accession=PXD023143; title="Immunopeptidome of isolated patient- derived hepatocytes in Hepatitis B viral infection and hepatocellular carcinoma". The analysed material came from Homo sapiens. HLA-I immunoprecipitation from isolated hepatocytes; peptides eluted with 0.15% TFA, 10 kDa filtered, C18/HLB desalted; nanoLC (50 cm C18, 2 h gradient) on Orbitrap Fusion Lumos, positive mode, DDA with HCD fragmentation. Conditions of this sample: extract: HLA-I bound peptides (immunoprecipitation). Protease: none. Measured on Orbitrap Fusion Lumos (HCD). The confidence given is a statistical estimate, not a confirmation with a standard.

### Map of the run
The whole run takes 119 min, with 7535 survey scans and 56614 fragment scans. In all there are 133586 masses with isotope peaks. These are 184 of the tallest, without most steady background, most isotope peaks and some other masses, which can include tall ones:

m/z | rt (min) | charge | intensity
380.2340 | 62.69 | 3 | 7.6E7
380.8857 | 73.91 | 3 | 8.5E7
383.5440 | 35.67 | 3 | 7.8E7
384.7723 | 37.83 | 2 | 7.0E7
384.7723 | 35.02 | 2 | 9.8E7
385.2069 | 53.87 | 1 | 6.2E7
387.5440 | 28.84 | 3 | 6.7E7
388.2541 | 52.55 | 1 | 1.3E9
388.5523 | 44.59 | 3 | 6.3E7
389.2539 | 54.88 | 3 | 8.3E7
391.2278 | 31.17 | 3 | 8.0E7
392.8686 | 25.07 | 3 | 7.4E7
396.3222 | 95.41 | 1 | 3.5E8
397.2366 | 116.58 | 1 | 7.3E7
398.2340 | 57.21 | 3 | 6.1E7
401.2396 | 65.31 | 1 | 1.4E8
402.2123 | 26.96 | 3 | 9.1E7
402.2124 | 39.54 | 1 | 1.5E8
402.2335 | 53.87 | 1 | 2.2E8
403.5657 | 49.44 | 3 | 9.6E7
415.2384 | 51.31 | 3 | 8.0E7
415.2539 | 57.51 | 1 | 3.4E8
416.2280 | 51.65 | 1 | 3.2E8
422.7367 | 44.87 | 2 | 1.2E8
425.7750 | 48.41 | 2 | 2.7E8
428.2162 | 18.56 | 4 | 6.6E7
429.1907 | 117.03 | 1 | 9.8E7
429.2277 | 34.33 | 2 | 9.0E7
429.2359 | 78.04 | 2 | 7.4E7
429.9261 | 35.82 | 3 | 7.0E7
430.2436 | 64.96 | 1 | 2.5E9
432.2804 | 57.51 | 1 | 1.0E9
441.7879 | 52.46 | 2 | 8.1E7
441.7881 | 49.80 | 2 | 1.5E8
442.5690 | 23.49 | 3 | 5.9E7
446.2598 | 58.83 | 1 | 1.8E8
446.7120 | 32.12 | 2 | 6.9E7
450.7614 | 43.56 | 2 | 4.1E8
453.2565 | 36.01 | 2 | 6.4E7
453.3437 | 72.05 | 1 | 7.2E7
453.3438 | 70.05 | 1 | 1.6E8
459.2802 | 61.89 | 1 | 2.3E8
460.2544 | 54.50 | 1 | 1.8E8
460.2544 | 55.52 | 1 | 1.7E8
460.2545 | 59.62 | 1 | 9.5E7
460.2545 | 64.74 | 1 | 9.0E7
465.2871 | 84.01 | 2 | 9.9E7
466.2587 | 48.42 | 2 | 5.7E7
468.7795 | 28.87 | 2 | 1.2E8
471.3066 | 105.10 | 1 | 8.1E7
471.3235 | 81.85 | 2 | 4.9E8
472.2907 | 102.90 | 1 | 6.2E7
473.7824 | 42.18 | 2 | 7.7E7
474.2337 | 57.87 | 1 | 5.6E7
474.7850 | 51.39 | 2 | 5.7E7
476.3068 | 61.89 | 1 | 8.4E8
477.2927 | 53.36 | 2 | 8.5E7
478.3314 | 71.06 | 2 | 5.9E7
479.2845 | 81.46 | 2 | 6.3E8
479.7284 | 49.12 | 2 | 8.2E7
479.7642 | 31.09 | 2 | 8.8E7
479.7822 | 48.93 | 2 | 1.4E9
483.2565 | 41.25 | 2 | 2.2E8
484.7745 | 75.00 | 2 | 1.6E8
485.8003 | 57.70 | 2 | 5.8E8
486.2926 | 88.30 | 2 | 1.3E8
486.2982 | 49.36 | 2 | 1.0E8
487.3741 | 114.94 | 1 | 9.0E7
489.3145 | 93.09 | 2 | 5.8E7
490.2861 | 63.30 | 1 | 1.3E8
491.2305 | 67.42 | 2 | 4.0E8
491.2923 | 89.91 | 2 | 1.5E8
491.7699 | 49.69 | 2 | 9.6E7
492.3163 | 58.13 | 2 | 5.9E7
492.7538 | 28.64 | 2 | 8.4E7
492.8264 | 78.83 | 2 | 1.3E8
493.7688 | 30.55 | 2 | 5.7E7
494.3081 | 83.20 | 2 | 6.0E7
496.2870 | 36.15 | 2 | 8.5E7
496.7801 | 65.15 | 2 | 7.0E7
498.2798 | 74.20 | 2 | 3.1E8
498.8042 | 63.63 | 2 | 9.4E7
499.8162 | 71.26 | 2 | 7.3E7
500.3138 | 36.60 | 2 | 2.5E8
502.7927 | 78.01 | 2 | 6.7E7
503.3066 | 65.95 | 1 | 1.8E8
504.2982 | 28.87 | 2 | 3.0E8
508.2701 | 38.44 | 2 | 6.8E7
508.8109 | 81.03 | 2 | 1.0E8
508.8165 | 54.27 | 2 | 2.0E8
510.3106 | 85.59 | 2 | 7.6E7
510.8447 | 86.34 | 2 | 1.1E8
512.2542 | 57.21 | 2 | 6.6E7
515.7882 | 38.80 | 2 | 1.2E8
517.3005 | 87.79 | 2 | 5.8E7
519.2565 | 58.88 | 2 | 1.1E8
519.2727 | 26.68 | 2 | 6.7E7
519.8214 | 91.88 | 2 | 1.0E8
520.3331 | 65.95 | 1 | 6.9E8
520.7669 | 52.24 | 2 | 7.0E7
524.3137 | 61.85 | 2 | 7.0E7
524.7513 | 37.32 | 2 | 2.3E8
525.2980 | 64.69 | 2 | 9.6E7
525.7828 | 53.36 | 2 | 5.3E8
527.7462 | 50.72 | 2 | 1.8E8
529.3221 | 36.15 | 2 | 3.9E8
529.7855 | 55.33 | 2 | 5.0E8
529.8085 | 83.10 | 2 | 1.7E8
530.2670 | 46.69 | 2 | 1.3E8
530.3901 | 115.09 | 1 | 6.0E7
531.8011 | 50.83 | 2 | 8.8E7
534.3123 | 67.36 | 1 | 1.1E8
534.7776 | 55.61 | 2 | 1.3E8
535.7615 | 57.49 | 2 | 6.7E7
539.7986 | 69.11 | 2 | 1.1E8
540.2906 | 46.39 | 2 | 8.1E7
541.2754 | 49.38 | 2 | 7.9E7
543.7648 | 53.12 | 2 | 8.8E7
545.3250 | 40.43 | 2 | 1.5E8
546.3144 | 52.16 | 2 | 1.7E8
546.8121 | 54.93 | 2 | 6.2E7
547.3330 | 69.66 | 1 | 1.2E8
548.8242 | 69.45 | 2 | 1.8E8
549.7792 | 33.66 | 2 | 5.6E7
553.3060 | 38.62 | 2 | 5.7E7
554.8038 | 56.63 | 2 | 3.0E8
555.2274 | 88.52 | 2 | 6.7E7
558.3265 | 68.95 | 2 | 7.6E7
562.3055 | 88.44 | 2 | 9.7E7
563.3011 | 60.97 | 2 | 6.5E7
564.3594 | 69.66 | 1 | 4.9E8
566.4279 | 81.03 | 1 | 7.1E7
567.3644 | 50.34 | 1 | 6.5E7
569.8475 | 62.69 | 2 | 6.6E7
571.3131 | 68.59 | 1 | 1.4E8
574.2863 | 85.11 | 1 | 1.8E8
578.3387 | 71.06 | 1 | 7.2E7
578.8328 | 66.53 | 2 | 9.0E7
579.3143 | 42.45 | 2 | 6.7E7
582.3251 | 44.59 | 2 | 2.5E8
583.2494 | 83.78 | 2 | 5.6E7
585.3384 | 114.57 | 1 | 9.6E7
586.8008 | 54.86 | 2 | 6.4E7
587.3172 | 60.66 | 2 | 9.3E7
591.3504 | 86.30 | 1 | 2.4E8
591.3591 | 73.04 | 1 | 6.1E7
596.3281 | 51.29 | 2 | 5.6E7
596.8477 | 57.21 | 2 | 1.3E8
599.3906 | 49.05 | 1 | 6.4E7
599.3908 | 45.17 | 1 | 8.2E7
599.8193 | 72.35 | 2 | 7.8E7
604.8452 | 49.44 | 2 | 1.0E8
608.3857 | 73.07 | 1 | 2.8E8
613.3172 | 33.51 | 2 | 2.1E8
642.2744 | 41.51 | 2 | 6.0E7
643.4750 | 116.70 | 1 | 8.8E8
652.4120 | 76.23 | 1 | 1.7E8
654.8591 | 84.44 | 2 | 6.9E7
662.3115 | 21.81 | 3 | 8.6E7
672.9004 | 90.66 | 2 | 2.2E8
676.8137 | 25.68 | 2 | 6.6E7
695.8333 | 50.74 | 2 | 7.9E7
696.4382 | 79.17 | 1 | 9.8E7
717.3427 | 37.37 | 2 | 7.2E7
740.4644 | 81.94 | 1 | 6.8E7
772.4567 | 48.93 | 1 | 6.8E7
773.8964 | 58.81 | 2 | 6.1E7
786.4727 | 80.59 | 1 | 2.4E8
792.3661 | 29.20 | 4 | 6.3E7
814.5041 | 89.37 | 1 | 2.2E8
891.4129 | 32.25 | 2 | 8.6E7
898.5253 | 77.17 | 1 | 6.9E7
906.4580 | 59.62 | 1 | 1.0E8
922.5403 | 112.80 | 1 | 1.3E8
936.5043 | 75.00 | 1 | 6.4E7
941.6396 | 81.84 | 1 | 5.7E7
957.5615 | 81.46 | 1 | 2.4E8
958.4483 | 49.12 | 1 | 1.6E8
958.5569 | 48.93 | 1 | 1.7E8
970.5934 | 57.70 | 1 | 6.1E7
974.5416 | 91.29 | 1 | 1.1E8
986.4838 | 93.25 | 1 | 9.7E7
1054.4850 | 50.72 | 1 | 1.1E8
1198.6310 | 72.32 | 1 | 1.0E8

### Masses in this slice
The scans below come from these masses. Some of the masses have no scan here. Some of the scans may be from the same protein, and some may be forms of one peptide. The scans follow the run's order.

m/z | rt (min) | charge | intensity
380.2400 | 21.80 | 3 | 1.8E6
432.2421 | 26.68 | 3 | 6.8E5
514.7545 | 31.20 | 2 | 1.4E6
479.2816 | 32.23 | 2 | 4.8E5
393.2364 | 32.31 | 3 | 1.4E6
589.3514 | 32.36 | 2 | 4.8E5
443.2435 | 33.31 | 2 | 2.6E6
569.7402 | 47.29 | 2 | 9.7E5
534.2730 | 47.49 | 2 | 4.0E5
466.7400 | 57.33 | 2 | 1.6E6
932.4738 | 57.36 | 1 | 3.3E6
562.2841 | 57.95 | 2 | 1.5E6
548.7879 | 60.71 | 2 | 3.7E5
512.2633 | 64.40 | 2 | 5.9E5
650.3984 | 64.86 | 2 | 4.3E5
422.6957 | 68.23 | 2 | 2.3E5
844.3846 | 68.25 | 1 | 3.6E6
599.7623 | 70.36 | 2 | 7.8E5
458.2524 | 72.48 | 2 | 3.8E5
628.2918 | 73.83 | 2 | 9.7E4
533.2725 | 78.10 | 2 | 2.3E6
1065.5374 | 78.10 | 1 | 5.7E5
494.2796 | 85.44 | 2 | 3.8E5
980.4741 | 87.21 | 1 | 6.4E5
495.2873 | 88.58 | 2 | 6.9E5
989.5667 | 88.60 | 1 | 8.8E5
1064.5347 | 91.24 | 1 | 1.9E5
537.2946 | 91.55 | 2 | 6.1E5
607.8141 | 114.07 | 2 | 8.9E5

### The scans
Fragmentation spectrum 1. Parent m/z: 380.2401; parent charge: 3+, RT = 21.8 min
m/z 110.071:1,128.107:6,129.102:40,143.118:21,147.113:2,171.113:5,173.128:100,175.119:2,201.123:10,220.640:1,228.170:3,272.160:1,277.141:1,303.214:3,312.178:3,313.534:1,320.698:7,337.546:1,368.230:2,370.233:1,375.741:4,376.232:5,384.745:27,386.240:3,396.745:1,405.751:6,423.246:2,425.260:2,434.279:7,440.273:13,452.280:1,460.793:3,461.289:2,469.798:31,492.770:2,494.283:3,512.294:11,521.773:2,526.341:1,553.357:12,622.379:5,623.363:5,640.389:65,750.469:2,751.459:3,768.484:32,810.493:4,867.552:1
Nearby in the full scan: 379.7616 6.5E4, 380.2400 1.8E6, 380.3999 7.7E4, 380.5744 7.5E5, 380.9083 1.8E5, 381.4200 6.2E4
Interpretation: SIAVKSIHRK
Reliability: 0.99
Matched peaks: y1 at 147.11; y2 at 303.21; y3 at 440.27; y3++ at 220.64; y4 at 553.36; y5 at 640.39; y5++ at 320.70; y6 at 768.48; y6++ at 384.75; y7 at 867.55; y7++ at 434.28; y8++ at 469.80; y8+++ at 313.53; y9++ at 526.34; b2 at 201.12; b3 at 272.16; y1-H2O at 129.10; y3-NH3 at 423.25; y5-H2O at 622.38; y5-NH3 at 623.36; y6-H2O at 750.47; y6-NH3 at 751.46; y6-H2O++ at 375.74; y6-NH3++ at 376.23; y8-H2O++ at 460.79; y8-NH3++ at 461.29; a2 at 173.13; int. AV-CO at 143.12; int. AV at 171.11; int. VK at 228.17; int. AVKS at 386.24; int. SIHR at 494.28; imm. H at 110.07

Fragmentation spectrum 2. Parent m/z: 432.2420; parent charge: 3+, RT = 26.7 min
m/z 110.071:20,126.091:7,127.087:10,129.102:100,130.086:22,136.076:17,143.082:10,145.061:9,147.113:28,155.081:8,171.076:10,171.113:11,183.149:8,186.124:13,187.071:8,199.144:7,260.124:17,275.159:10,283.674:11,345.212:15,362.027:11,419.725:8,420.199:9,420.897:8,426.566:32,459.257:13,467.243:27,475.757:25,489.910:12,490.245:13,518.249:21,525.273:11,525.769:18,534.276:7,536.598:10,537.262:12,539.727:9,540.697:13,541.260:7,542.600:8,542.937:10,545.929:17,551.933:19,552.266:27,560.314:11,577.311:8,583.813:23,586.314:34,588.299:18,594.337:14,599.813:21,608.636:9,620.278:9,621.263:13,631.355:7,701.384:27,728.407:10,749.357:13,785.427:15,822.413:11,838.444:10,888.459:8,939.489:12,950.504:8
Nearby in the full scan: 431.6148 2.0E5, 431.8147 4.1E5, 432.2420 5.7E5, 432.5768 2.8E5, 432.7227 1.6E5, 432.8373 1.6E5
Interpretation: KVQTHLENPTK
Reliability: 0.99
Matched peaks: y1 at 147.11; y3 at 345.21; y4 at 459.26; y5 at 588.30; y6 at 701.38; y7 at 838.44; y7++ at 419.73; y8 at 939.49; y9++ at 534.28; y10++ at 583.81; b5 at 594.34; b8 at 950.50; b8++ at 475.76; y1-H2O at 129.10; y1-NH3 at 130.09; y9-H2O++ at 525.27; y9-NH3++ at 525.77; b5-NH3 at 577.31; b8-NH3++ at 467.24; prec-NH3+++ at 426.57; imm. H at 110.07

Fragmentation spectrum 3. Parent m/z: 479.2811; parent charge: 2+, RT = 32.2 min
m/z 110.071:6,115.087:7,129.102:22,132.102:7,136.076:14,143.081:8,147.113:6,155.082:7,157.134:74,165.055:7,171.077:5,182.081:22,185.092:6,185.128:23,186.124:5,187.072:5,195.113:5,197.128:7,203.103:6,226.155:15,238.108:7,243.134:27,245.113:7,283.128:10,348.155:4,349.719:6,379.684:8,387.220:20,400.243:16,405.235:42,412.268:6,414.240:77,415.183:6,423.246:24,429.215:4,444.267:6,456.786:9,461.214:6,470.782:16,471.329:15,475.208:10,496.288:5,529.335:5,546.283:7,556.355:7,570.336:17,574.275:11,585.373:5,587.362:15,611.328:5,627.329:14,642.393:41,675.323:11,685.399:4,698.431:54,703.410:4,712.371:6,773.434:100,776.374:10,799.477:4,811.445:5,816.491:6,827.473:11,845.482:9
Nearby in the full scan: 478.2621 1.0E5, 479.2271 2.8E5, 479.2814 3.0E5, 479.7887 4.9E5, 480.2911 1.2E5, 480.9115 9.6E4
Interpretation: AIMGNPKVK
Reliability: 0.99
Matched peaks: y1 at 147.11; y4 at 471.33; y5 at 585.37; y6 at 642.39; y7 at 773.43; y7++ at 387.22; b2 at 185.13; b8 at 811.45; y1-H2O at 129.10; a2 at 157.13

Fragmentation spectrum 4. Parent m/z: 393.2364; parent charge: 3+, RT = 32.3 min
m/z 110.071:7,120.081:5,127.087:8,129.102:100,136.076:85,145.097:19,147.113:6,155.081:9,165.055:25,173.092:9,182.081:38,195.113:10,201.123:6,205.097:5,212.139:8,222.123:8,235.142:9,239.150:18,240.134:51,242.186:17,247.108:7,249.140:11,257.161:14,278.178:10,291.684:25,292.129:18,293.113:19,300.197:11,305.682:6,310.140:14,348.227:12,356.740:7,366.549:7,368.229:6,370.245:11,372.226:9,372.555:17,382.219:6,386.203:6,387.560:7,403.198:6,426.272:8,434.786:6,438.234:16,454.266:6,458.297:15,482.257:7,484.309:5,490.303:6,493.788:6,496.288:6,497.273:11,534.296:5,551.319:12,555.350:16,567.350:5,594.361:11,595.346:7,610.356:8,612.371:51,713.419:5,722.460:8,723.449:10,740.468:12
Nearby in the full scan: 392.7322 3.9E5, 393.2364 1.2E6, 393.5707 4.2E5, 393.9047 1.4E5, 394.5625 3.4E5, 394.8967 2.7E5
Interpretation: KQKELLKQY
Reliability: 0.99
Matched peaks: y1 at 182.08; y2 at 310.14; y3 at 438.23; y4 at 551.32; b2 at 257.16; b6 at 740.47; b7++ at 434.79; y2-H2O at 292.13; y2-NH3 at 293.11; y4-NH3 at 534.30; b2-H2O at 239.15; b2-NH3 at 240.13; b2-H2O++ at 120.08; b3-NH3 at 368.23; b4-H2O at 496.29; b4-NH3 at 497.27; b4-NH3++ at 249.14; b5-NH3 at 610.36; b5-NH3++ at 305.68; b6-H2O at 722.46; b7-NH3++ at 426.27; b8-NH3++ at 490.30; prec-NH3+++ at 387.56; int. LK at 242.19; int. LKQ at 370.25; int. QKE at 386.20; imm. Y at 136.08

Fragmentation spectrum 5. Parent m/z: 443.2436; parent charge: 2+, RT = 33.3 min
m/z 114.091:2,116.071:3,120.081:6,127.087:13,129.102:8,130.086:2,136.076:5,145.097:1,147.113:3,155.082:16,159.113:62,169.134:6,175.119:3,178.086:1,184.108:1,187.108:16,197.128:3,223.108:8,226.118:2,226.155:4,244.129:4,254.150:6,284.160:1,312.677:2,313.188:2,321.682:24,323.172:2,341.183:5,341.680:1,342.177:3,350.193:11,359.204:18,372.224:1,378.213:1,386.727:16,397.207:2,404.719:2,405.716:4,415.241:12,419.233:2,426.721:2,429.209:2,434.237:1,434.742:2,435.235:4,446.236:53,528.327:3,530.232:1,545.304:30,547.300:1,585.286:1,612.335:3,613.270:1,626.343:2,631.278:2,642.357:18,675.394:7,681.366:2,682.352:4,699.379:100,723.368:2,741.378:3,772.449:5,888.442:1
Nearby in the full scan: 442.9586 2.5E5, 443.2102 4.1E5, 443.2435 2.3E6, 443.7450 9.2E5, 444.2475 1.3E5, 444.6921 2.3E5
Interpretation: SVGPVSPSR
Reliability: 0.99
Matched peaks: y1 at 175.12; y3 at 359.20; y4 at 446.24; y5 at 545.30; y6 at 642.36; y6++ at 321.68; y7 at 699.38; y7++ at 350.19; b2 at 187.11; b3 at 244.13; b4 at 341.18; y3-NH3 at 342.18; y4-NH3 at 429.21; y6-H2O++ at 312.68; y7-H2O at 681.37; y7-NH3 at 682.35; y7-NH3++ at 341.68; b3-H2O at 226.12; b4-H2O at 323.17; a2 at 159.11; a4 at 313.19; prec-H2O++ at 434.24; int. GP-CO at 127.09; int. GP at 155.08; int. PV-CO at 169.13; int. PV at 197.13; int. VGP at 254.15; int. PVS at 284.16

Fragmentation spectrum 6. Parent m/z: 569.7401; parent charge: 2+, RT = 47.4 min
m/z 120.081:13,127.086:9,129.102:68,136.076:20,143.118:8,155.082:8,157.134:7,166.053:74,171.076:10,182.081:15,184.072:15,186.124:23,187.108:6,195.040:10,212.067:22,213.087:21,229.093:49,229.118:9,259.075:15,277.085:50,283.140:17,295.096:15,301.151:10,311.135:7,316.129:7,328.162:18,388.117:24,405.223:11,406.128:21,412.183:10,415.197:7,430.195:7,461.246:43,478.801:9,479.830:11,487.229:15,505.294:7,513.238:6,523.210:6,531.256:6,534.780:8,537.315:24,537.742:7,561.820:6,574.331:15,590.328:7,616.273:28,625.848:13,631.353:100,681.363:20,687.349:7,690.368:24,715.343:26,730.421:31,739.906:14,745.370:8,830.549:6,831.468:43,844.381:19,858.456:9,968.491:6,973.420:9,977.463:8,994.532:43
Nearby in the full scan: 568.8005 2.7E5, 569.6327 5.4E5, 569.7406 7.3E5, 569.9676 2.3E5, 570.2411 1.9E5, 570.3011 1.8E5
Interpretation: DGKWEVEEM[+15.9949]
Reliability: 0.99
Matched peaks: y1 at 166.05; y2 at 295.10; y4 at 523.21; b3 at 301.15; b4 at 487.23; b5 at 616.27; b6 at 715.34; b7 at 844.38; b8 at 973.42; y2-H2O at 277.09; y3-H2O at 406.13; b3-H2O at 283.14; a6 at 687.35; prec-CH4SO++ at 537.74; int. WEV at 415.20
Looks chimeric with: NNVEAGKYTVGLGQTR, 3+, precursor 569.63. Ions: b2 at 229.09; b3 at 328.16; y4 at 461.25; y5 at 574.33; y6 at 631.35; y7 at 730.42; y8 at 831.47; b9 at 977.46; y9 at 994.53

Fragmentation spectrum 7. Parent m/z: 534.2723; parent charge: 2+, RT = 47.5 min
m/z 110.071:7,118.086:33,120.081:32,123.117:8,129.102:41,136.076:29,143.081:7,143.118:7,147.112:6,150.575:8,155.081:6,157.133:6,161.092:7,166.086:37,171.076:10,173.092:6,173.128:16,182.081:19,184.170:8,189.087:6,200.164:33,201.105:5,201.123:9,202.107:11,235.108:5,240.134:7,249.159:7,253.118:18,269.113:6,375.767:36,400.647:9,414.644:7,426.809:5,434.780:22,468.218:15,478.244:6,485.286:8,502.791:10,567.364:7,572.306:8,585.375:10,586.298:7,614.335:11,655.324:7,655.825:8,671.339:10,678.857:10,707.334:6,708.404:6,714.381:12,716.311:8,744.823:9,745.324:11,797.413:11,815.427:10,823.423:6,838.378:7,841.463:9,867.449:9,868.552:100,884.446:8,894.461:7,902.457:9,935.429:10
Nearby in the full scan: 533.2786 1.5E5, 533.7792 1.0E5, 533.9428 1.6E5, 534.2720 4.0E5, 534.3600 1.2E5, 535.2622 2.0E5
Interpretation: KQNITETSF
Reliability: 0.85
Next best: other, 0.15
Matched peaks: y1 at 166.09; y2 at 253.12; b6 at 714.38; b7 at 815.43; b8 at 902.46; y2-H2O at 235.11; b2-NH3 at 240.13; b7-H2O at 797.41; b8-H2O at 884.45; imm. F at 120.08

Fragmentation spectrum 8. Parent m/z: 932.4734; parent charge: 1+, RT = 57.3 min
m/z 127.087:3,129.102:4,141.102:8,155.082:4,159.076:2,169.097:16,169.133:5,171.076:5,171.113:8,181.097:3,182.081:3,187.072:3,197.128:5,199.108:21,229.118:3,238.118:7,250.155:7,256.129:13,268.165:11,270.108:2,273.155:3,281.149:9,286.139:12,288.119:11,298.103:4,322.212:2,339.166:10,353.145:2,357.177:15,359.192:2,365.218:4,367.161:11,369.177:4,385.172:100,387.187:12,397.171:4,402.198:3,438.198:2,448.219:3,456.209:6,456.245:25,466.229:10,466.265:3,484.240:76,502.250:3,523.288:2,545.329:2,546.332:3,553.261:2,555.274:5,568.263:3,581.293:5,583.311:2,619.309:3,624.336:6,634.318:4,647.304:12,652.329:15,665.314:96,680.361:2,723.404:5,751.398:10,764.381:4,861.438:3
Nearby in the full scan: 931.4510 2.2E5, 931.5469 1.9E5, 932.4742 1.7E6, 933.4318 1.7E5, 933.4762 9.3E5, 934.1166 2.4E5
Interpretation: APVPTGEVY
Reliability: 0.99
Matched peaks: y1 at 182.08; y2 at 281.15; y5 at 568.26; y6 at 665.31; y7 at 764.38; y8 at 861.44; b2 at 169.10; b3 at 268.17; b4 at 365.22; b5 at 466.27; b6 at 523.29; b7 at 652.33; b8 at 751.40; y6-H2O at 647.30; b7-H2O at 634.32; a2 at 141.10; a7 at 624.34; a8 at 723.40; int. PTG-H2O at 238.12; int. PTG at 256.13; int. TGE-H2O at 270.11; int. GEV at 286.14; int. TGE at 288.12; int. PTGE at 385.17; int. TGEV at 387.19; int. PTGEV at 484.24; int. PVPTGE at 581.29

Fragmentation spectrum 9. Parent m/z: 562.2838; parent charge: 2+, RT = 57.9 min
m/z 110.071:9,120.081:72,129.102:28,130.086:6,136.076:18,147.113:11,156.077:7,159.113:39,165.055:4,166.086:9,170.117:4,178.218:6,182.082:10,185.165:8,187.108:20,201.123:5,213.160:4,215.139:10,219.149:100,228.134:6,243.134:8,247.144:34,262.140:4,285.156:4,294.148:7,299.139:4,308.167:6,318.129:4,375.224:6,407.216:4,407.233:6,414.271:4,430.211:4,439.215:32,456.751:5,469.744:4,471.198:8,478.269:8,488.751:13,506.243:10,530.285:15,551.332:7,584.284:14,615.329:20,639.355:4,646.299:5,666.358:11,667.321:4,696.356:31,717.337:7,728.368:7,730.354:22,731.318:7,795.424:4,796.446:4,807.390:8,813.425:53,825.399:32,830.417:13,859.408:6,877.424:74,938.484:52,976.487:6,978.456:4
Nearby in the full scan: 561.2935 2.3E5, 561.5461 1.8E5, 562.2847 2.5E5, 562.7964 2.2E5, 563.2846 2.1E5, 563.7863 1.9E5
Interpretation: FVFDHALM[+15.9949]K
Reliability: 0.99
Matched peaks: y1 at 147.11; y2 at 294.15; y3 at 407.23; y4 at 478.27; y5 at 615.33; y5++ at 308.17; y6 at 730.35; y7 at 877.42; y7++ at 439.22; y8 at 976.49; y8++ at 488.75; b2 at 247.14; b5 at 646.30; b6 at 717.34; b7 at 830.42; y1-H2O at 129.10; y1-NH3 at 130.09; y4-CH4SO at 414.27; y5-CH4SO at 551.33; y6-CH4SO at 666.36; y7-CH4SO at 813.43; y7-H2O at 859.41; y7-CH4SO++ at 407.22; y7-H2O++ at 430.21; y8-CH4SO++ at 456.75; a2 at 219.15; prec-CH4SO++ at 530.29; int. FDHA at 471.20; imm. H at 110.07; imm. F at 120.08

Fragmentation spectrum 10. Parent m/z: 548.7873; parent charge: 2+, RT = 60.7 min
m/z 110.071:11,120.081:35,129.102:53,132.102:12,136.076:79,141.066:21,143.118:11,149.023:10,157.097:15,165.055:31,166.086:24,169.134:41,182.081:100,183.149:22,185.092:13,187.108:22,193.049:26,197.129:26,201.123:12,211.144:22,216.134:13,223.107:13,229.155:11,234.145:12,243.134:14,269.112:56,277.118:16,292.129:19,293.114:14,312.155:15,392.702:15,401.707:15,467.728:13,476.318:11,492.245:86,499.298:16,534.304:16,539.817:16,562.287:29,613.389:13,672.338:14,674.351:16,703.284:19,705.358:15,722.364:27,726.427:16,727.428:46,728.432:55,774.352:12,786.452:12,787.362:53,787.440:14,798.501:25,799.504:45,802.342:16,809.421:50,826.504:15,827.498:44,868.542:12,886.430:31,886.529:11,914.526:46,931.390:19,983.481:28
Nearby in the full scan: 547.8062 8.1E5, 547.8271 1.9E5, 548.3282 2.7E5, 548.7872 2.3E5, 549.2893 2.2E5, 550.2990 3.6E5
Interpretation: IPVDFSKQY
Reliability: 0.99
Matched peaks: y1 at 182.08; y5 at 672.34; y6 at 787.36; y7 at 886.43; y8 at 983.48; y8++ at 492.25; b2 at 211.14; b7 at 787.44; y2-H2O at 292.13; y2-NH3 at 293.11; a2 at 183.15; int. PVD at 312.16; int. PVDFSK at 674.35; imm. F at 120.08; imm. Y at 136.08

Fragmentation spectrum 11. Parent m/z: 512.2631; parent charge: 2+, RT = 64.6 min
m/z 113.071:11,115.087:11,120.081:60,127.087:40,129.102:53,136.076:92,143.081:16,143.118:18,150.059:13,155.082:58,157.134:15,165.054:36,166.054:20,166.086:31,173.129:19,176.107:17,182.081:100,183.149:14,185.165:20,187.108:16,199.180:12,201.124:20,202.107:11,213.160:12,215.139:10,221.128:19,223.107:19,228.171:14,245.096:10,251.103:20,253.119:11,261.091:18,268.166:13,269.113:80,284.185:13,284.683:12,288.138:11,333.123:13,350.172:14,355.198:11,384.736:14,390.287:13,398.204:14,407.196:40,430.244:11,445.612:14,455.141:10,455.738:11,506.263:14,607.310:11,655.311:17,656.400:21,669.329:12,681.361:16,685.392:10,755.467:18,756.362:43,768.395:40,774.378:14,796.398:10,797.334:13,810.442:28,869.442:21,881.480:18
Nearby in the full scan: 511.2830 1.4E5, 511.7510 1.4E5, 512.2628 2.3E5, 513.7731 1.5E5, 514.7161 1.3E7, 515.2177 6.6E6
Interpretation: GPLSYVKEM
Reliability: 0.99
Matched peaks: y1 at 150.06; y3 at 407.20; y4 at 506.26; y5 at 669.33; y6 at 756.36; y7 at 869.44; b2 at 155.08; b3 at 268.17; b4 at 355.20; y2-H2O at 261.09; a2 at 127.09; int. SYV at 350.17; imm. Y at 136.08

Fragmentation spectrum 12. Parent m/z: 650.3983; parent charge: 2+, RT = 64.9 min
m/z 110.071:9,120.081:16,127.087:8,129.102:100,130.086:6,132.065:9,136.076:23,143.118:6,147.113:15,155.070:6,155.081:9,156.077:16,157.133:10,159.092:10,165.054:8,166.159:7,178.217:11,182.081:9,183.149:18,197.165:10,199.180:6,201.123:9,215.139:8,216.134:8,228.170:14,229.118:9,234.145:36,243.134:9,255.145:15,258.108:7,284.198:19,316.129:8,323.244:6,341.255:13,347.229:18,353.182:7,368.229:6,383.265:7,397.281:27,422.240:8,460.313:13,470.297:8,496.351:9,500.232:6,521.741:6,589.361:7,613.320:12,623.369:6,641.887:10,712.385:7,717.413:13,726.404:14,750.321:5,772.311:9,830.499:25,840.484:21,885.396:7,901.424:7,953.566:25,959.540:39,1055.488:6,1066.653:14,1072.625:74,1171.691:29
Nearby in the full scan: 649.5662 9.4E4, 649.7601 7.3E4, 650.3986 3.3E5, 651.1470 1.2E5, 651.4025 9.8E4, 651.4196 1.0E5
Interpretation: KVIELQEIISK
Reliability: 0.99
Matched peaks: y1 at 147.11; y2 at 234.15; y3 at 347.23; y4 at 460.31; y5 at 589.36; y6 at 717.41; y7 at 830.50; y8 at 959.54; y9 at 1072.63; y10 at 1171.69; b2 at 228.17; b3 at 341.26; b4 at 470.30; b7 at 840.48; b8 at 953.57; b9 at 1066.65; y1-H2O at 129.10; y1-NH3 at 130.09; y2-H2O at 216.13; b3-H2O at 323.24; prec-NH3++ at 641.89; int. IS at 201.12; int. IE-CO at 215.14; int. IE at 243.13; int. QE at 258.11; int. ELQE at 500.23

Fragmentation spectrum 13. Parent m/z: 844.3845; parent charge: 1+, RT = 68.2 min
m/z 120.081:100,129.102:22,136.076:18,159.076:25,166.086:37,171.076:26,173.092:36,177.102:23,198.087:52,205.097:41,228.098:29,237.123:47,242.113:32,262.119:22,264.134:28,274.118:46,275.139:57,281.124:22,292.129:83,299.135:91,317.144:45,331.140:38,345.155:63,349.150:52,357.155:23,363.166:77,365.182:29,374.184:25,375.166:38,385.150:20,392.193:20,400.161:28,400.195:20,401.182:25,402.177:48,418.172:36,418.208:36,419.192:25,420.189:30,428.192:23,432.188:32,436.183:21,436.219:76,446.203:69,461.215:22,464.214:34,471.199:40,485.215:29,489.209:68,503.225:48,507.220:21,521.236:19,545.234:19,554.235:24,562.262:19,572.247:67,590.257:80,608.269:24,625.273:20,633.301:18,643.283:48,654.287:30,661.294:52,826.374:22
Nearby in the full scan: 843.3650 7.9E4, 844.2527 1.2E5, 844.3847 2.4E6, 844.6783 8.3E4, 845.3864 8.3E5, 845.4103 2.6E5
Interpretation: ATSGFGSAF
Reliability: 0.99
Matched peaks: y1 at 166.09; y2 at 237.12; b2 at 173.09; b4 at 317.14; b5 at 464.21; b6 at 521.24; b7 at 608.27; y4-H2O at 363.17; y7-H2O at 654.29; b4-H2O at 299.14; b5-H2O at 446.20; b6-H2O at 503.23; b7-H2O at 590.26; b8-H2O at 661.29; a5 at 436.22; prec-H2O at 826.37; int. GFG at 262.12; int. SGF-H2O at 274.12; int. SGF at 292.13; int. SGFG at 349.15; imm. F at 120.08

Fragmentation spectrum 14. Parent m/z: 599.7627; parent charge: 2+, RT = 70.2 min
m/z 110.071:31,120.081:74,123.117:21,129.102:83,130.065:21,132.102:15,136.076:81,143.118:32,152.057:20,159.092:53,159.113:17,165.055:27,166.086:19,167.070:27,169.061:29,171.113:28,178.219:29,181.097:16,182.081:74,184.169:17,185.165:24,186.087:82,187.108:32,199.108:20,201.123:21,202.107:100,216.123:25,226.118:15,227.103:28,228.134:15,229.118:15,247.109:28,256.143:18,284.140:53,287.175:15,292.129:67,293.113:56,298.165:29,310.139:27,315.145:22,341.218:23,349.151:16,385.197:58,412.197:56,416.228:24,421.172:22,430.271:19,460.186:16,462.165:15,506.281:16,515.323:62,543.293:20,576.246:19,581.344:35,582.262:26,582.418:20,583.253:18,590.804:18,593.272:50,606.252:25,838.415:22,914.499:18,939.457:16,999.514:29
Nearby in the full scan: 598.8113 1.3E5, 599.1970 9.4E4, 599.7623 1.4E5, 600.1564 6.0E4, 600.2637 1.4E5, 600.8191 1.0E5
Interpretation: GQYQEPWQY
Reliability: 0.99
Matched peaks: y1 at 182.08; y2 at 310.14; y4 at 593.27; b2 at 186.09; b3 at 349.15; b5 at 606.25; y2-H2O at 292.13; y2-NH3 at 293.11; y4-NH3 at 576.25; b2-NH3 at 169.06; b4-NH3 at 460.19; int. PWQ at 412.20; int. YQE at 421.17; imm. Y at 136.08; imm. W at 159.09

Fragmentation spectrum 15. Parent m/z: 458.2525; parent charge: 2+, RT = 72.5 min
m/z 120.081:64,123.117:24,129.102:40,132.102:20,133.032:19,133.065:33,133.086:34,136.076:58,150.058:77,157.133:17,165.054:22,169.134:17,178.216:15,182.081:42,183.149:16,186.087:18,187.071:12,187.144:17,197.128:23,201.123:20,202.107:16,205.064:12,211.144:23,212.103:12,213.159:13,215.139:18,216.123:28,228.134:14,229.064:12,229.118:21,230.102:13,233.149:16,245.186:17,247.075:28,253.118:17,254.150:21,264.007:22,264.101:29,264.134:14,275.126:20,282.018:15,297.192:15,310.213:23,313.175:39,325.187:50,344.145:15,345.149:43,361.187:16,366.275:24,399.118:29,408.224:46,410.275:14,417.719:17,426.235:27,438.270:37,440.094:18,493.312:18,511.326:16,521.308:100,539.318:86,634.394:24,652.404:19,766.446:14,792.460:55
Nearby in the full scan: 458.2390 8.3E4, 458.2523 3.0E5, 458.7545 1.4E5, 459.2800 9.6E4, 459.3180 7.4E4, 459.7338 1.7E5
Interpretation: LPVGATINM
Reliability: 0.98
Matched peaks: y1 at 150.06; y2 at 264.10; b2 at 211.14; b3 at 310.21; b5 at 438.27; b6 at 539.32; b7 at 652.40; b8 at 766.45; y2-NH3 at 247.08; b6-H2O at 521.31; b7-H2O at 634.39; a2 at 183.15; a5 at 410.28; a6 at 511.33; int. VGA at 228.13; int. PVG at 254.15; int. PVGA at 325.19; int. PVGAT at 426.24

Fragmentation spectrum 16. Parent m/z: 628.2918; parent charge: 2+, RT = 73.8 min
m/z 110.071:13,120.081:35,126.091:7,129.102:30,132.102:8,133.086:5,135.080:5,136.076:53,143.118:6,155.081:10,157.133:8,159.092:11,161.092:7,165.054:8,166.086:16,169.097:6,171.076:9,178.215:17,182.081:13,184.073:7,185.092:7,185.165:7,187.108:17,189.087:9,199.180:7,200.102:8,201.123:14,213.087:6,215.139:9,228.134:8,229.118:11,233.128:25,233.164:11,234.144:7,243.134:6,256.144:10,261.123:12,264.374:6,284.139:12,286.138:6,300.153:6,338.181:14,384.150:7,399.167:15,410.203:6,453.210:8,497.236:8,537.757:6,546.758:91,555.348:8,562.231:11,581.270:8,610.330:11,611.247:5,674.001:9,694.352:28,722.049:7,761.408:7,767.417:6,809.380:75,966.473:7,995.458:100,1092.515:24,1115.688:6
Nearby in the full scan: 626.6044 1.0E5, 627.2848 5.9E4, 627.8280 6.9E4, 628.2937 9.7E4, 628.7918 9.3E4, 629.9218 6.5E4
Interpretation: YPWDLQDRY
Reliability: 0.99
Matched peaks: y1 at 182.08; y2 at 338.18; y3 at 453.21; y4 at 581.27; y5 at 694.35; y6 at 809.38; y7 at 995.46; y8 at 1092.52; y8++ at 546.76; b2 at 261.12; b4 at 562.23; b8++ at 537.76; a2 at 233.13; int. DL-CO at 201.12; int. DL at 229.12; int. PW-CO at 256.14; int. PW at 284.14; int. PWD at 399.17; imm. Y at 136.08; imm. W at 159.09

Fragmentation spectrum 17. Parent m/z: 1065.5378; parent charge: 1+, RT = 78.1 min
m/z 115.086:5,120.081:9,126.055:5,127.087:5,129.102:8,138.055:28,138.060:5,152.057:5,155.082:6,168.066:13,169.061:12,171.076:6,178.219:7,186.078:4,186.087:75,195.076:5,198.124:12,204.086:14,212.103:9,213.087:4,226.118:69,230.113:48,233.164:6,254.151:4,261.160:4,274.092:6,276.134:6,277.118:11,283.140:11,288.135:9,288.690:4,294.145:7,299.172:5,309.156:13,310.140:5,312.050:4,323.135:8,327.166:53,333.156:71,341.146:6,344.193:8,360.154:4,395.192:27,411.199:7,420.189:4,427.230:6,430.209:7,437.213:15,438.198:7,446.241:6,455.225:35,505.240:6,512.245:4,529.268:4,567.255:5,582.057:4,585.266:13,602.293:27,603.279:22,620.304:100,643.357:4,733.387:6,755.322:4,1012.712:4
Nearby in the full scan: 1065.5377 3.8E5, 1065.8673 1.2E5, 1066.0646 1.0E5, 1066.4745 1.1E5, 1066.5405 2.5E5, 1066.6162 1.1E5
Interpretation: GQFLPQTQF
Reliability: 0.99
Matched peaks: y2 at 294.15; y3 at 395.19; y5 at 620.30; y6 at 733.39; b2 at 186.09; b3 at 333.16; b4 at 446.24; y2-H2O at 276.13; y4-H2O at 505.24; y5-H2O at 602.29; y5-NH3 at 603.28; int. PQT-H2O at 309.16; int. PQT at 327.17; int. PQTQ at 455.23; imm. F at 120.08

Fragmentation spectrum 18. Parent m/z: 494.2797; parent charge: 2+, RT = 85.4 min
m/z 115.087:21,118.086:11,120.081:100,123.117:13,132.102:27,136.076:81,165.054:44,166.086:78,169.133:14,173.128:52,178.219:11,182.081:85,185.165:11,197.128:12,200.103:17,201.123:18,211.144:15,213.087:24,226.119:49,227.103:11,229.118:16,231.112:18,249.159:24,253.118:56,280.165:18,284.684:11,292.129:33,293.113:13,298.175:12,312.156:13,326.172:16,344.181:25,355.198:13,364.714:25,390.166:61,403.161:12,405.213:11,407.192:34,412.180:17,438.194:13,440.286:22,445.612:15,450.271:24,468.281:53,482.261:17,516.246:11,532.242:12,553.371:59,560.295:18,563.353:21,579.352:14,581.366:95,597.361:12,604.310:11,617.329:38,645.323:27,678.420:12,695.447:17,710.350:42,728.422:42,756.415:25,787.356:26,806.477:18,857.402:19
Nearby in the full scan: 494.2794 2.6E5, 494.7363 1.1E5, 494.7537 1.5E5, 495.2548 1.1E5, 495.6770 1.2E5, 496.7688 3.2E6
Interpretation: LPSLGLPQY
Reliability: 0.98
Matched peaks: y1 at 182.08; y3 at 407.19; b2 at 211.14; b3 at 298.18; b5 at 468.28; b6 at 581.37; b7 at 678.42; b8 at 806.48; y2-H2O at 292.13; y2-NH3 at 293.11; y3-NH3 at 390.17; b3-H2O at 280.17; b5-H2O at 450.27; b6-H2O at 563.35; a5 at 440.29; a6 at 553.37; int. PSLG at 355.20; imm. Y at 136.08

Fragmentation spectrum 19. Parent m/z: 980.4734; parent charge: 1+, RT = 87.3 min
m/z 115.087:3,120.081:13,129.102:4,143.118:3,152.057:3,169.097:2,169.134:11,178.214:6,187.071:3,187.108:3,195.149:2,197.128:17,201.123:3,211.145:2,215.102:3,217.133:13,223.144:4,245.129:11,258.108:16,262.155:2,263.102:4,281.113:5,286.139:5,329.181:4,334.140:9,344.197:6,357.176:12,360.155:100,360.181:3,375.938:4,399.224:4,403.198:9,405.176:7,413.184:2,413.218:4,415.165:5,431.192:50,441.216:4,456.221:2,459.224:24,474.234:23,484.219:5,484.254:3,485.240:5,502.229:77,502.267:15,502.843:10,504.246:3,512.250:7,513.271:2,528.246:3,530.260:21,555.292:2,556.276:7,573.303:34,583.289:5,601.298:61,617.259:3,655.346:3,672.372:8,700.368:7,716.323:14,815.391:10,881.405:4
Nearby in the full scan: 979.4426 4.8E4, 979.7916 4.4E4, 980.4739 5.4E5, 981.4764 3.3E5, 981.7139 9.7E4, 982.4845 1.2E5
Interpretation: VPFDAAVDF
Reliability: 0.99
Matched peaks: y2 at 281.11; y8 at 881.41; b2 at 197.13; b3 at 344.20; b4 at 459.22; b5 at 530.26; b6 at 601.30; b7 at 700.37; b8 at 815.39; y2-H2O at 263.10; y5-H2O at 504.25; b4-H2O at 441.22; b5-H2O at 512.25; b6-H2O at 583.29; a2 at 169.13; a5 at 502.27; a6 at 573.30; a7 at 672.37; int. DAA at 258.11; int. AVD at 286.14; int. FDA at 334.14; int. DAAV at 357.18; int. PFD at 360.16; int. FDAA at 405.18; int. PFDA at 431.19; int. PFDAA at 502.23; imm. F at 120.08

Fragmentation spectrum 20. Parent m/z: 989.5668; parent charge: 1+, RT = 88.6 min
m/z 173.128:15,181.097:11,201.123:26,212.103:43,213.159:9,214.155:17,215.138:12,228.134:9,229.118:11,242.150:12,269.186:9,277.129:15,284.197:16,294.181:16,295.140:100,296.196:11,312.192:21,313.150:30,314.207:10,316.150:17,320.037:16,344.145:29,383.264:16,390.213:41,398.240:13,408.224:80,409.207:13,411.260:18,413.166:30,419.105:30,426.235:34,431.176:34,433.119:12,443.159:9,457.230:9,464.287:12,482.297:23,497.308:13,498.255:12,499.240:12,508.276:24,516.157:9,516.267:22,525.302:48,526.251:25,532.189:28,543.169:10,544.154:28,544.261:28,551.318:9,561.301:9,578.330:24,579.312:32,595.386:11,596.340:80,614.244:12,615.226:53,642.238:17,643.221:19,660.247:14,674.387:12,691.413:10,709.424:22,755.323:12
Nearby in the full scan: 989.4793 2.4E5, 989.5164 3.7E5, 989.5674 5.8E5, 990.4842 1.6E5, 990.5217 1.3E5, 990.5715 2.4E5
Interpretation: NPTIVALVY
Reliability: 0.90
Matched peaks: b2 at 212.10; b3 at 313.15; b4 at 426.24; b5 at 525.30; b6 at 596.34; b7 at 709.42; b4-H2O at 408.22; b4-NH3 at 409.21; b5-NH3 at 508.28; b6-H2O at 578.33; b6-NH3 at 579.31; b7-H2O at 691.41; a4 at 398.24; a5 at 497.31; int. IVA at 284.20; int. PTI-H2O at 294.18; int. TIV-H2O at 296.20; int. PTI at 312.19; int. TIV at 314.21; int. VALV at 383.26; int. PTIV at 411.26; int. PTIVA at 482.30

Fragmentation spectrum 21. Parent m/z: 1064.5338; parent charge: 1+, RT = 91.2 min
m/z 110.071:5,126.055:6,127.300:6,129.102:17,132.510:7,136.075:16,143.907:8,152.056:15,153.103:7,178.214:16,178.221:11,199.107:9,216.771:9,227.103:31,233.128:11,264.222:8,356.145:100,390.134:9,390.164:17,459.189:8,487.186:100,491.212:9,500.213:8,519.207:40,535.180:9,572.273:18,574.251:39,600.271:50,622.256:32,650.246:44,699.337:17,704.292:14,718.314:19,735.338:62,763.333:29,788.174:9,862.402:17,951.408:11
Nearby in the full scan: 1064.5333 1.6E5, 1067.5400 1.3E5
Interpretation: YPEEMIVAL
Reliability: 0.98
Matched peaks: b3 at 390.16; b4 at 519.21; b5 at 650.25; b6 at 763.33; b7 at 862.40; a2 at 233.13; a4 at 491.21; a5 at 622.26; a6 at 735.34; int. PEE at 356.15; int. EEM at 390.13; int. PEEM at 487.19; int. PEEMI at 600.27; int. PEEMIV at 699.34; imm. Y at 136.08

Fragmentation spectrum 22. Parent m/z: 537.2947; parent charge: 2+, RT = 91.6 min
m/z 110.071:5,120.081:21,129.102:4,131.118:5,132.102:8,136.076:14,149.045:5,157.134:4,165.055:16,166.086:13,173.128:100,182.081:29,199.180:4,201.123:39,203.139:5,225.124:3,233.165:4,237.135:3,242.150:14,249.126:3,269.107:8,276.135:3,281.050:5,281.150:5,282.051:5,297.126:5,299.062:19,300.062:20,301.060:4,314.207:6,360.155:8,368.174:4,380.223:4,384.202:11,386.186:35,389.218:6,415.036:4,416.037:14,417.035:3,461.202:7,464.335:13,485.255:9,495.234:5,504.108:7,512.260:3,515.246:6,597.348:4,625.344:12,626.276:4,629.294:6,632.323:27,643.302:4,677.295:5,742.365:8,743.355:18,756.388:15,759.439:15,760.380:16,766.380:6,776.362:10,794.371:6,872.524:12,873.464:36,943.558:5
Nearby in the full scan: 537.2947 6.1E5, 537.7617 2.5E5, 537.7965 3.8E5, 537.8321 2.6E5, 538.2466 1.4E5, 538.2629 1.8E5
Interpretation: SILQFVHMV
Reliability: 0.99
Matched peaks: y2 at 249.13; y3 at 386.19; y4 at 485.26; y5 at 632.32; y6 at 760.38; y7 at 873.46; b2 at 201.12; b3 at 314.21; y3-H2O at 368.17; y6-NH3 at 743.36; a2 at 173.13; int. VH at 237.14; int. LQ at 242.15; int. HM at 269.11; int. QF at 276.14; int. FVH at 384.20; int. LQF at 389.22; int. QFVH at 512.26; int. FVHM at 515.25; imm. H at 110.07; imm. F at 120.08

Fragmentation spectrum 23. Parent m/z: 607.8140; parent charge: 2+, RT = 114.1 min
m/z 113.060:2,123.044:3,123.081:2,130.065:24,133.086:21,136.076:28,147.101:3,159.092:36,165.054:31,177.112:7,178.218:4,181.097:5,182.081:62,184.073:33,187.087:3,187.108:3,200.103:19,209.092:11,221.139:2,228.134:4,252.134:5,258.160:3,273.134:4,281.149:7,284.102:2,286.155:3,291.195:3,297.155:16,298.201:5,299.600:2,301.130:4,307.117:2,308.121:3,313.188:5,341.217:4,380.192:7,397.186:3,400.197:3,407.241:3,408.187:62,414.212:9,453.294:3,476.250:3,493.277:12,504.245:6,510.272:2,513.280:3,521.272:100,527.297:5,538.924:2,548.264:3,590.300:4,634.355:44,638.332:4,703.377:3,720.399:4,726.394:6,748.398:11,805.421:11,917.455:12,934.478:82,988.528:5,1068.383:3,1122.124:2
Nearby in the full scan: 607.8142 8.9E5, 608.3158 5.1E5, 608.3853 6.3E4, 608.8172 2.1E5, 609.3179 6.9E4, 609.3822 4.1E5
Interpretation: [-17.0265]-QPAQLLNWVY
Reliability: 0.99
Matched peaks: y1 at 182.08; y2 at 281.15; b2 at 209.09; b4 at 408.19; b5 at 521.27; b6 at 634.36; b7 at 748.40; b8 at 934.48; b5-NH3 at 504.25; b8-NH3 at 917.46; a2 at 181.10; a3 at 252.13; a4 at 380.19; a5 at 493.28; a7 at 720.40; int. AQ at 200.10; int. LN at 228.13; int. WV-CO at 258.16; int. NW-CO at 273.13; int. WV at 286.16; int. PAQ at 297.16; int. NW at 301.13; int. AQL at 313.19; int. LLN at 341.22; int. NWV at 400.20; int. LNW at 414.21; int. LNWV at 513.28; int. LLNW at 527.30; imm. Y at 136.08; imm. W at 159.09

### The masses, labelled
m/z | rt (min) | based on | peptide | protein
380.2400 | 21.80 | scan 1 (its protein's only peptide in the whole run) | SIAVKSIHRK | GTPBP1 (rests on one peptide)
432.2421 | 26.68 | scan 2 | KVQTHLENPTK | MITF
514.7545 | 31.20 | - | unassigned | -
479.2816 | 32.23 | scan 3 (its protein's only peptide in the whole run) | AIMGNPKVK | HBG2 (or a close relative) (rests on one peptide)
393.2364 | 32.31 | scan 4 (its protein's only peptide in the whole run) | KQKELLKQY | ABCF1 (rests on one peptide)
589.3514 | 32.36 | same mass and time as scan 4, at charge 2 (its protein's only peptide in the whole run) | KQKELLKQY | ABCF1 (rests on one peptide)
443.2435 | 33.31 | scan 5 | SVGPVSPSR | LILRB1 (or a close relative)
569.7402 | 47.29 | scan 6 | DGKWEVEEM[+15.9949] | CANX
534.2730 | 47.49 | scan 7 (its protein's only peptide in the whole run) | KQNITETSF | STXBP5 (rests on one peptide)
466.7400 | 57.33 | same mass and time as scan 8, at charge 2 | APVPTGEVY | CANX
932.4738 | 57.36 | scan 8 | APVPTGEVY | CANX
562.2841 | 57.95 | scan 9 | FVFDHALM[+15.9949]K | SC5D
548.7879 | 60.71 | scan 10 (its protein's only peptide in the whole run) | IPVDFSKQY | TMEM19 (rests on one peptide)
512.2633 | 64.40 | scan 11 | GPLSYVKEM | SC5D
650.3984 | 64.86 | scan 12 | KVIELQEIISK | PPFIA1
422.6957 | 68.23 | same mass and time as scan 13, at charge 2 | ATSGFGSAF | SARAF
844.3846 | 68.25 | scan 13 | ATSGFGSAF | SARAF
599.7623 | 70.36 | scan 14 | GQYQEPWQY | EP300 (or a close relative)
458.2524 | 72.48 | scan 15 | LPVGATINM | SLC1A1 (or a close relative)
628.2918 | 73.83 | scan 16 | YPWDLQDRY | ICA1
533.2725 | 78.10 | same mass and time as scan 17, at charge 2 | GQFLPQTQF | EP300
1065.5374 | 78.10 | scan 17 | GQFLPQTQF | EP300
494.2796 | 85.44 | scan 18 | LPSLGLPQY | PPFIA1 (or a close relative)
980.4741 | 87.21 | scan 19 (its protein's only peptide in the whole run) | VPFDAAVDF | DUOX1 (or a close relative) (rests on one peptide)
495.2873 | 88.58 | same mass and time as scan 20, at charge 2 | NPTIVALVY | -
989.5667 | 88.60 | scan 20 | NPTIVALVY | -
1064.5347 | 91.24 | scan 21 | YPEEMIVAL | RPRD2
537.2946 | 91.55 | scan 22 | SILQFVHMV | PTPRO
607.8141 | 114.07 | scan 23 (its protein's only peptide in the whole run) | [-17.0265]-QPAQLLNWVY | ZCCHC24 (rests on one peptide)

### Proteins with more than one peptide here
- Scans 6 and 8: 2 peptides of Calnexin (CANX, P27824). These scans cover residues 62-70 and 101-109 of its 592 residues.
- Scans 9 and 11: 2 peptides of Lathosterol oxidase (SC5D, O75845). These scans cover residues 56-64 and 264-272 of its 299 residues.
- Scans 12 and 18: 2 peptides of Liprin-alpha-1 (PPFIA1, Q13136). These scans cover residues 251-261 and 972-980 of its 1202 residues. 1 of the peptides could also come from a close relative.
- Scans 14 and 17: 2 peptides of Histone acetyltransferase p300 (EP300, Q09472). These scans cover residues 762-770 and 1109-1117 of its 2414 residues. 1 of the peptides could also come from a close relative.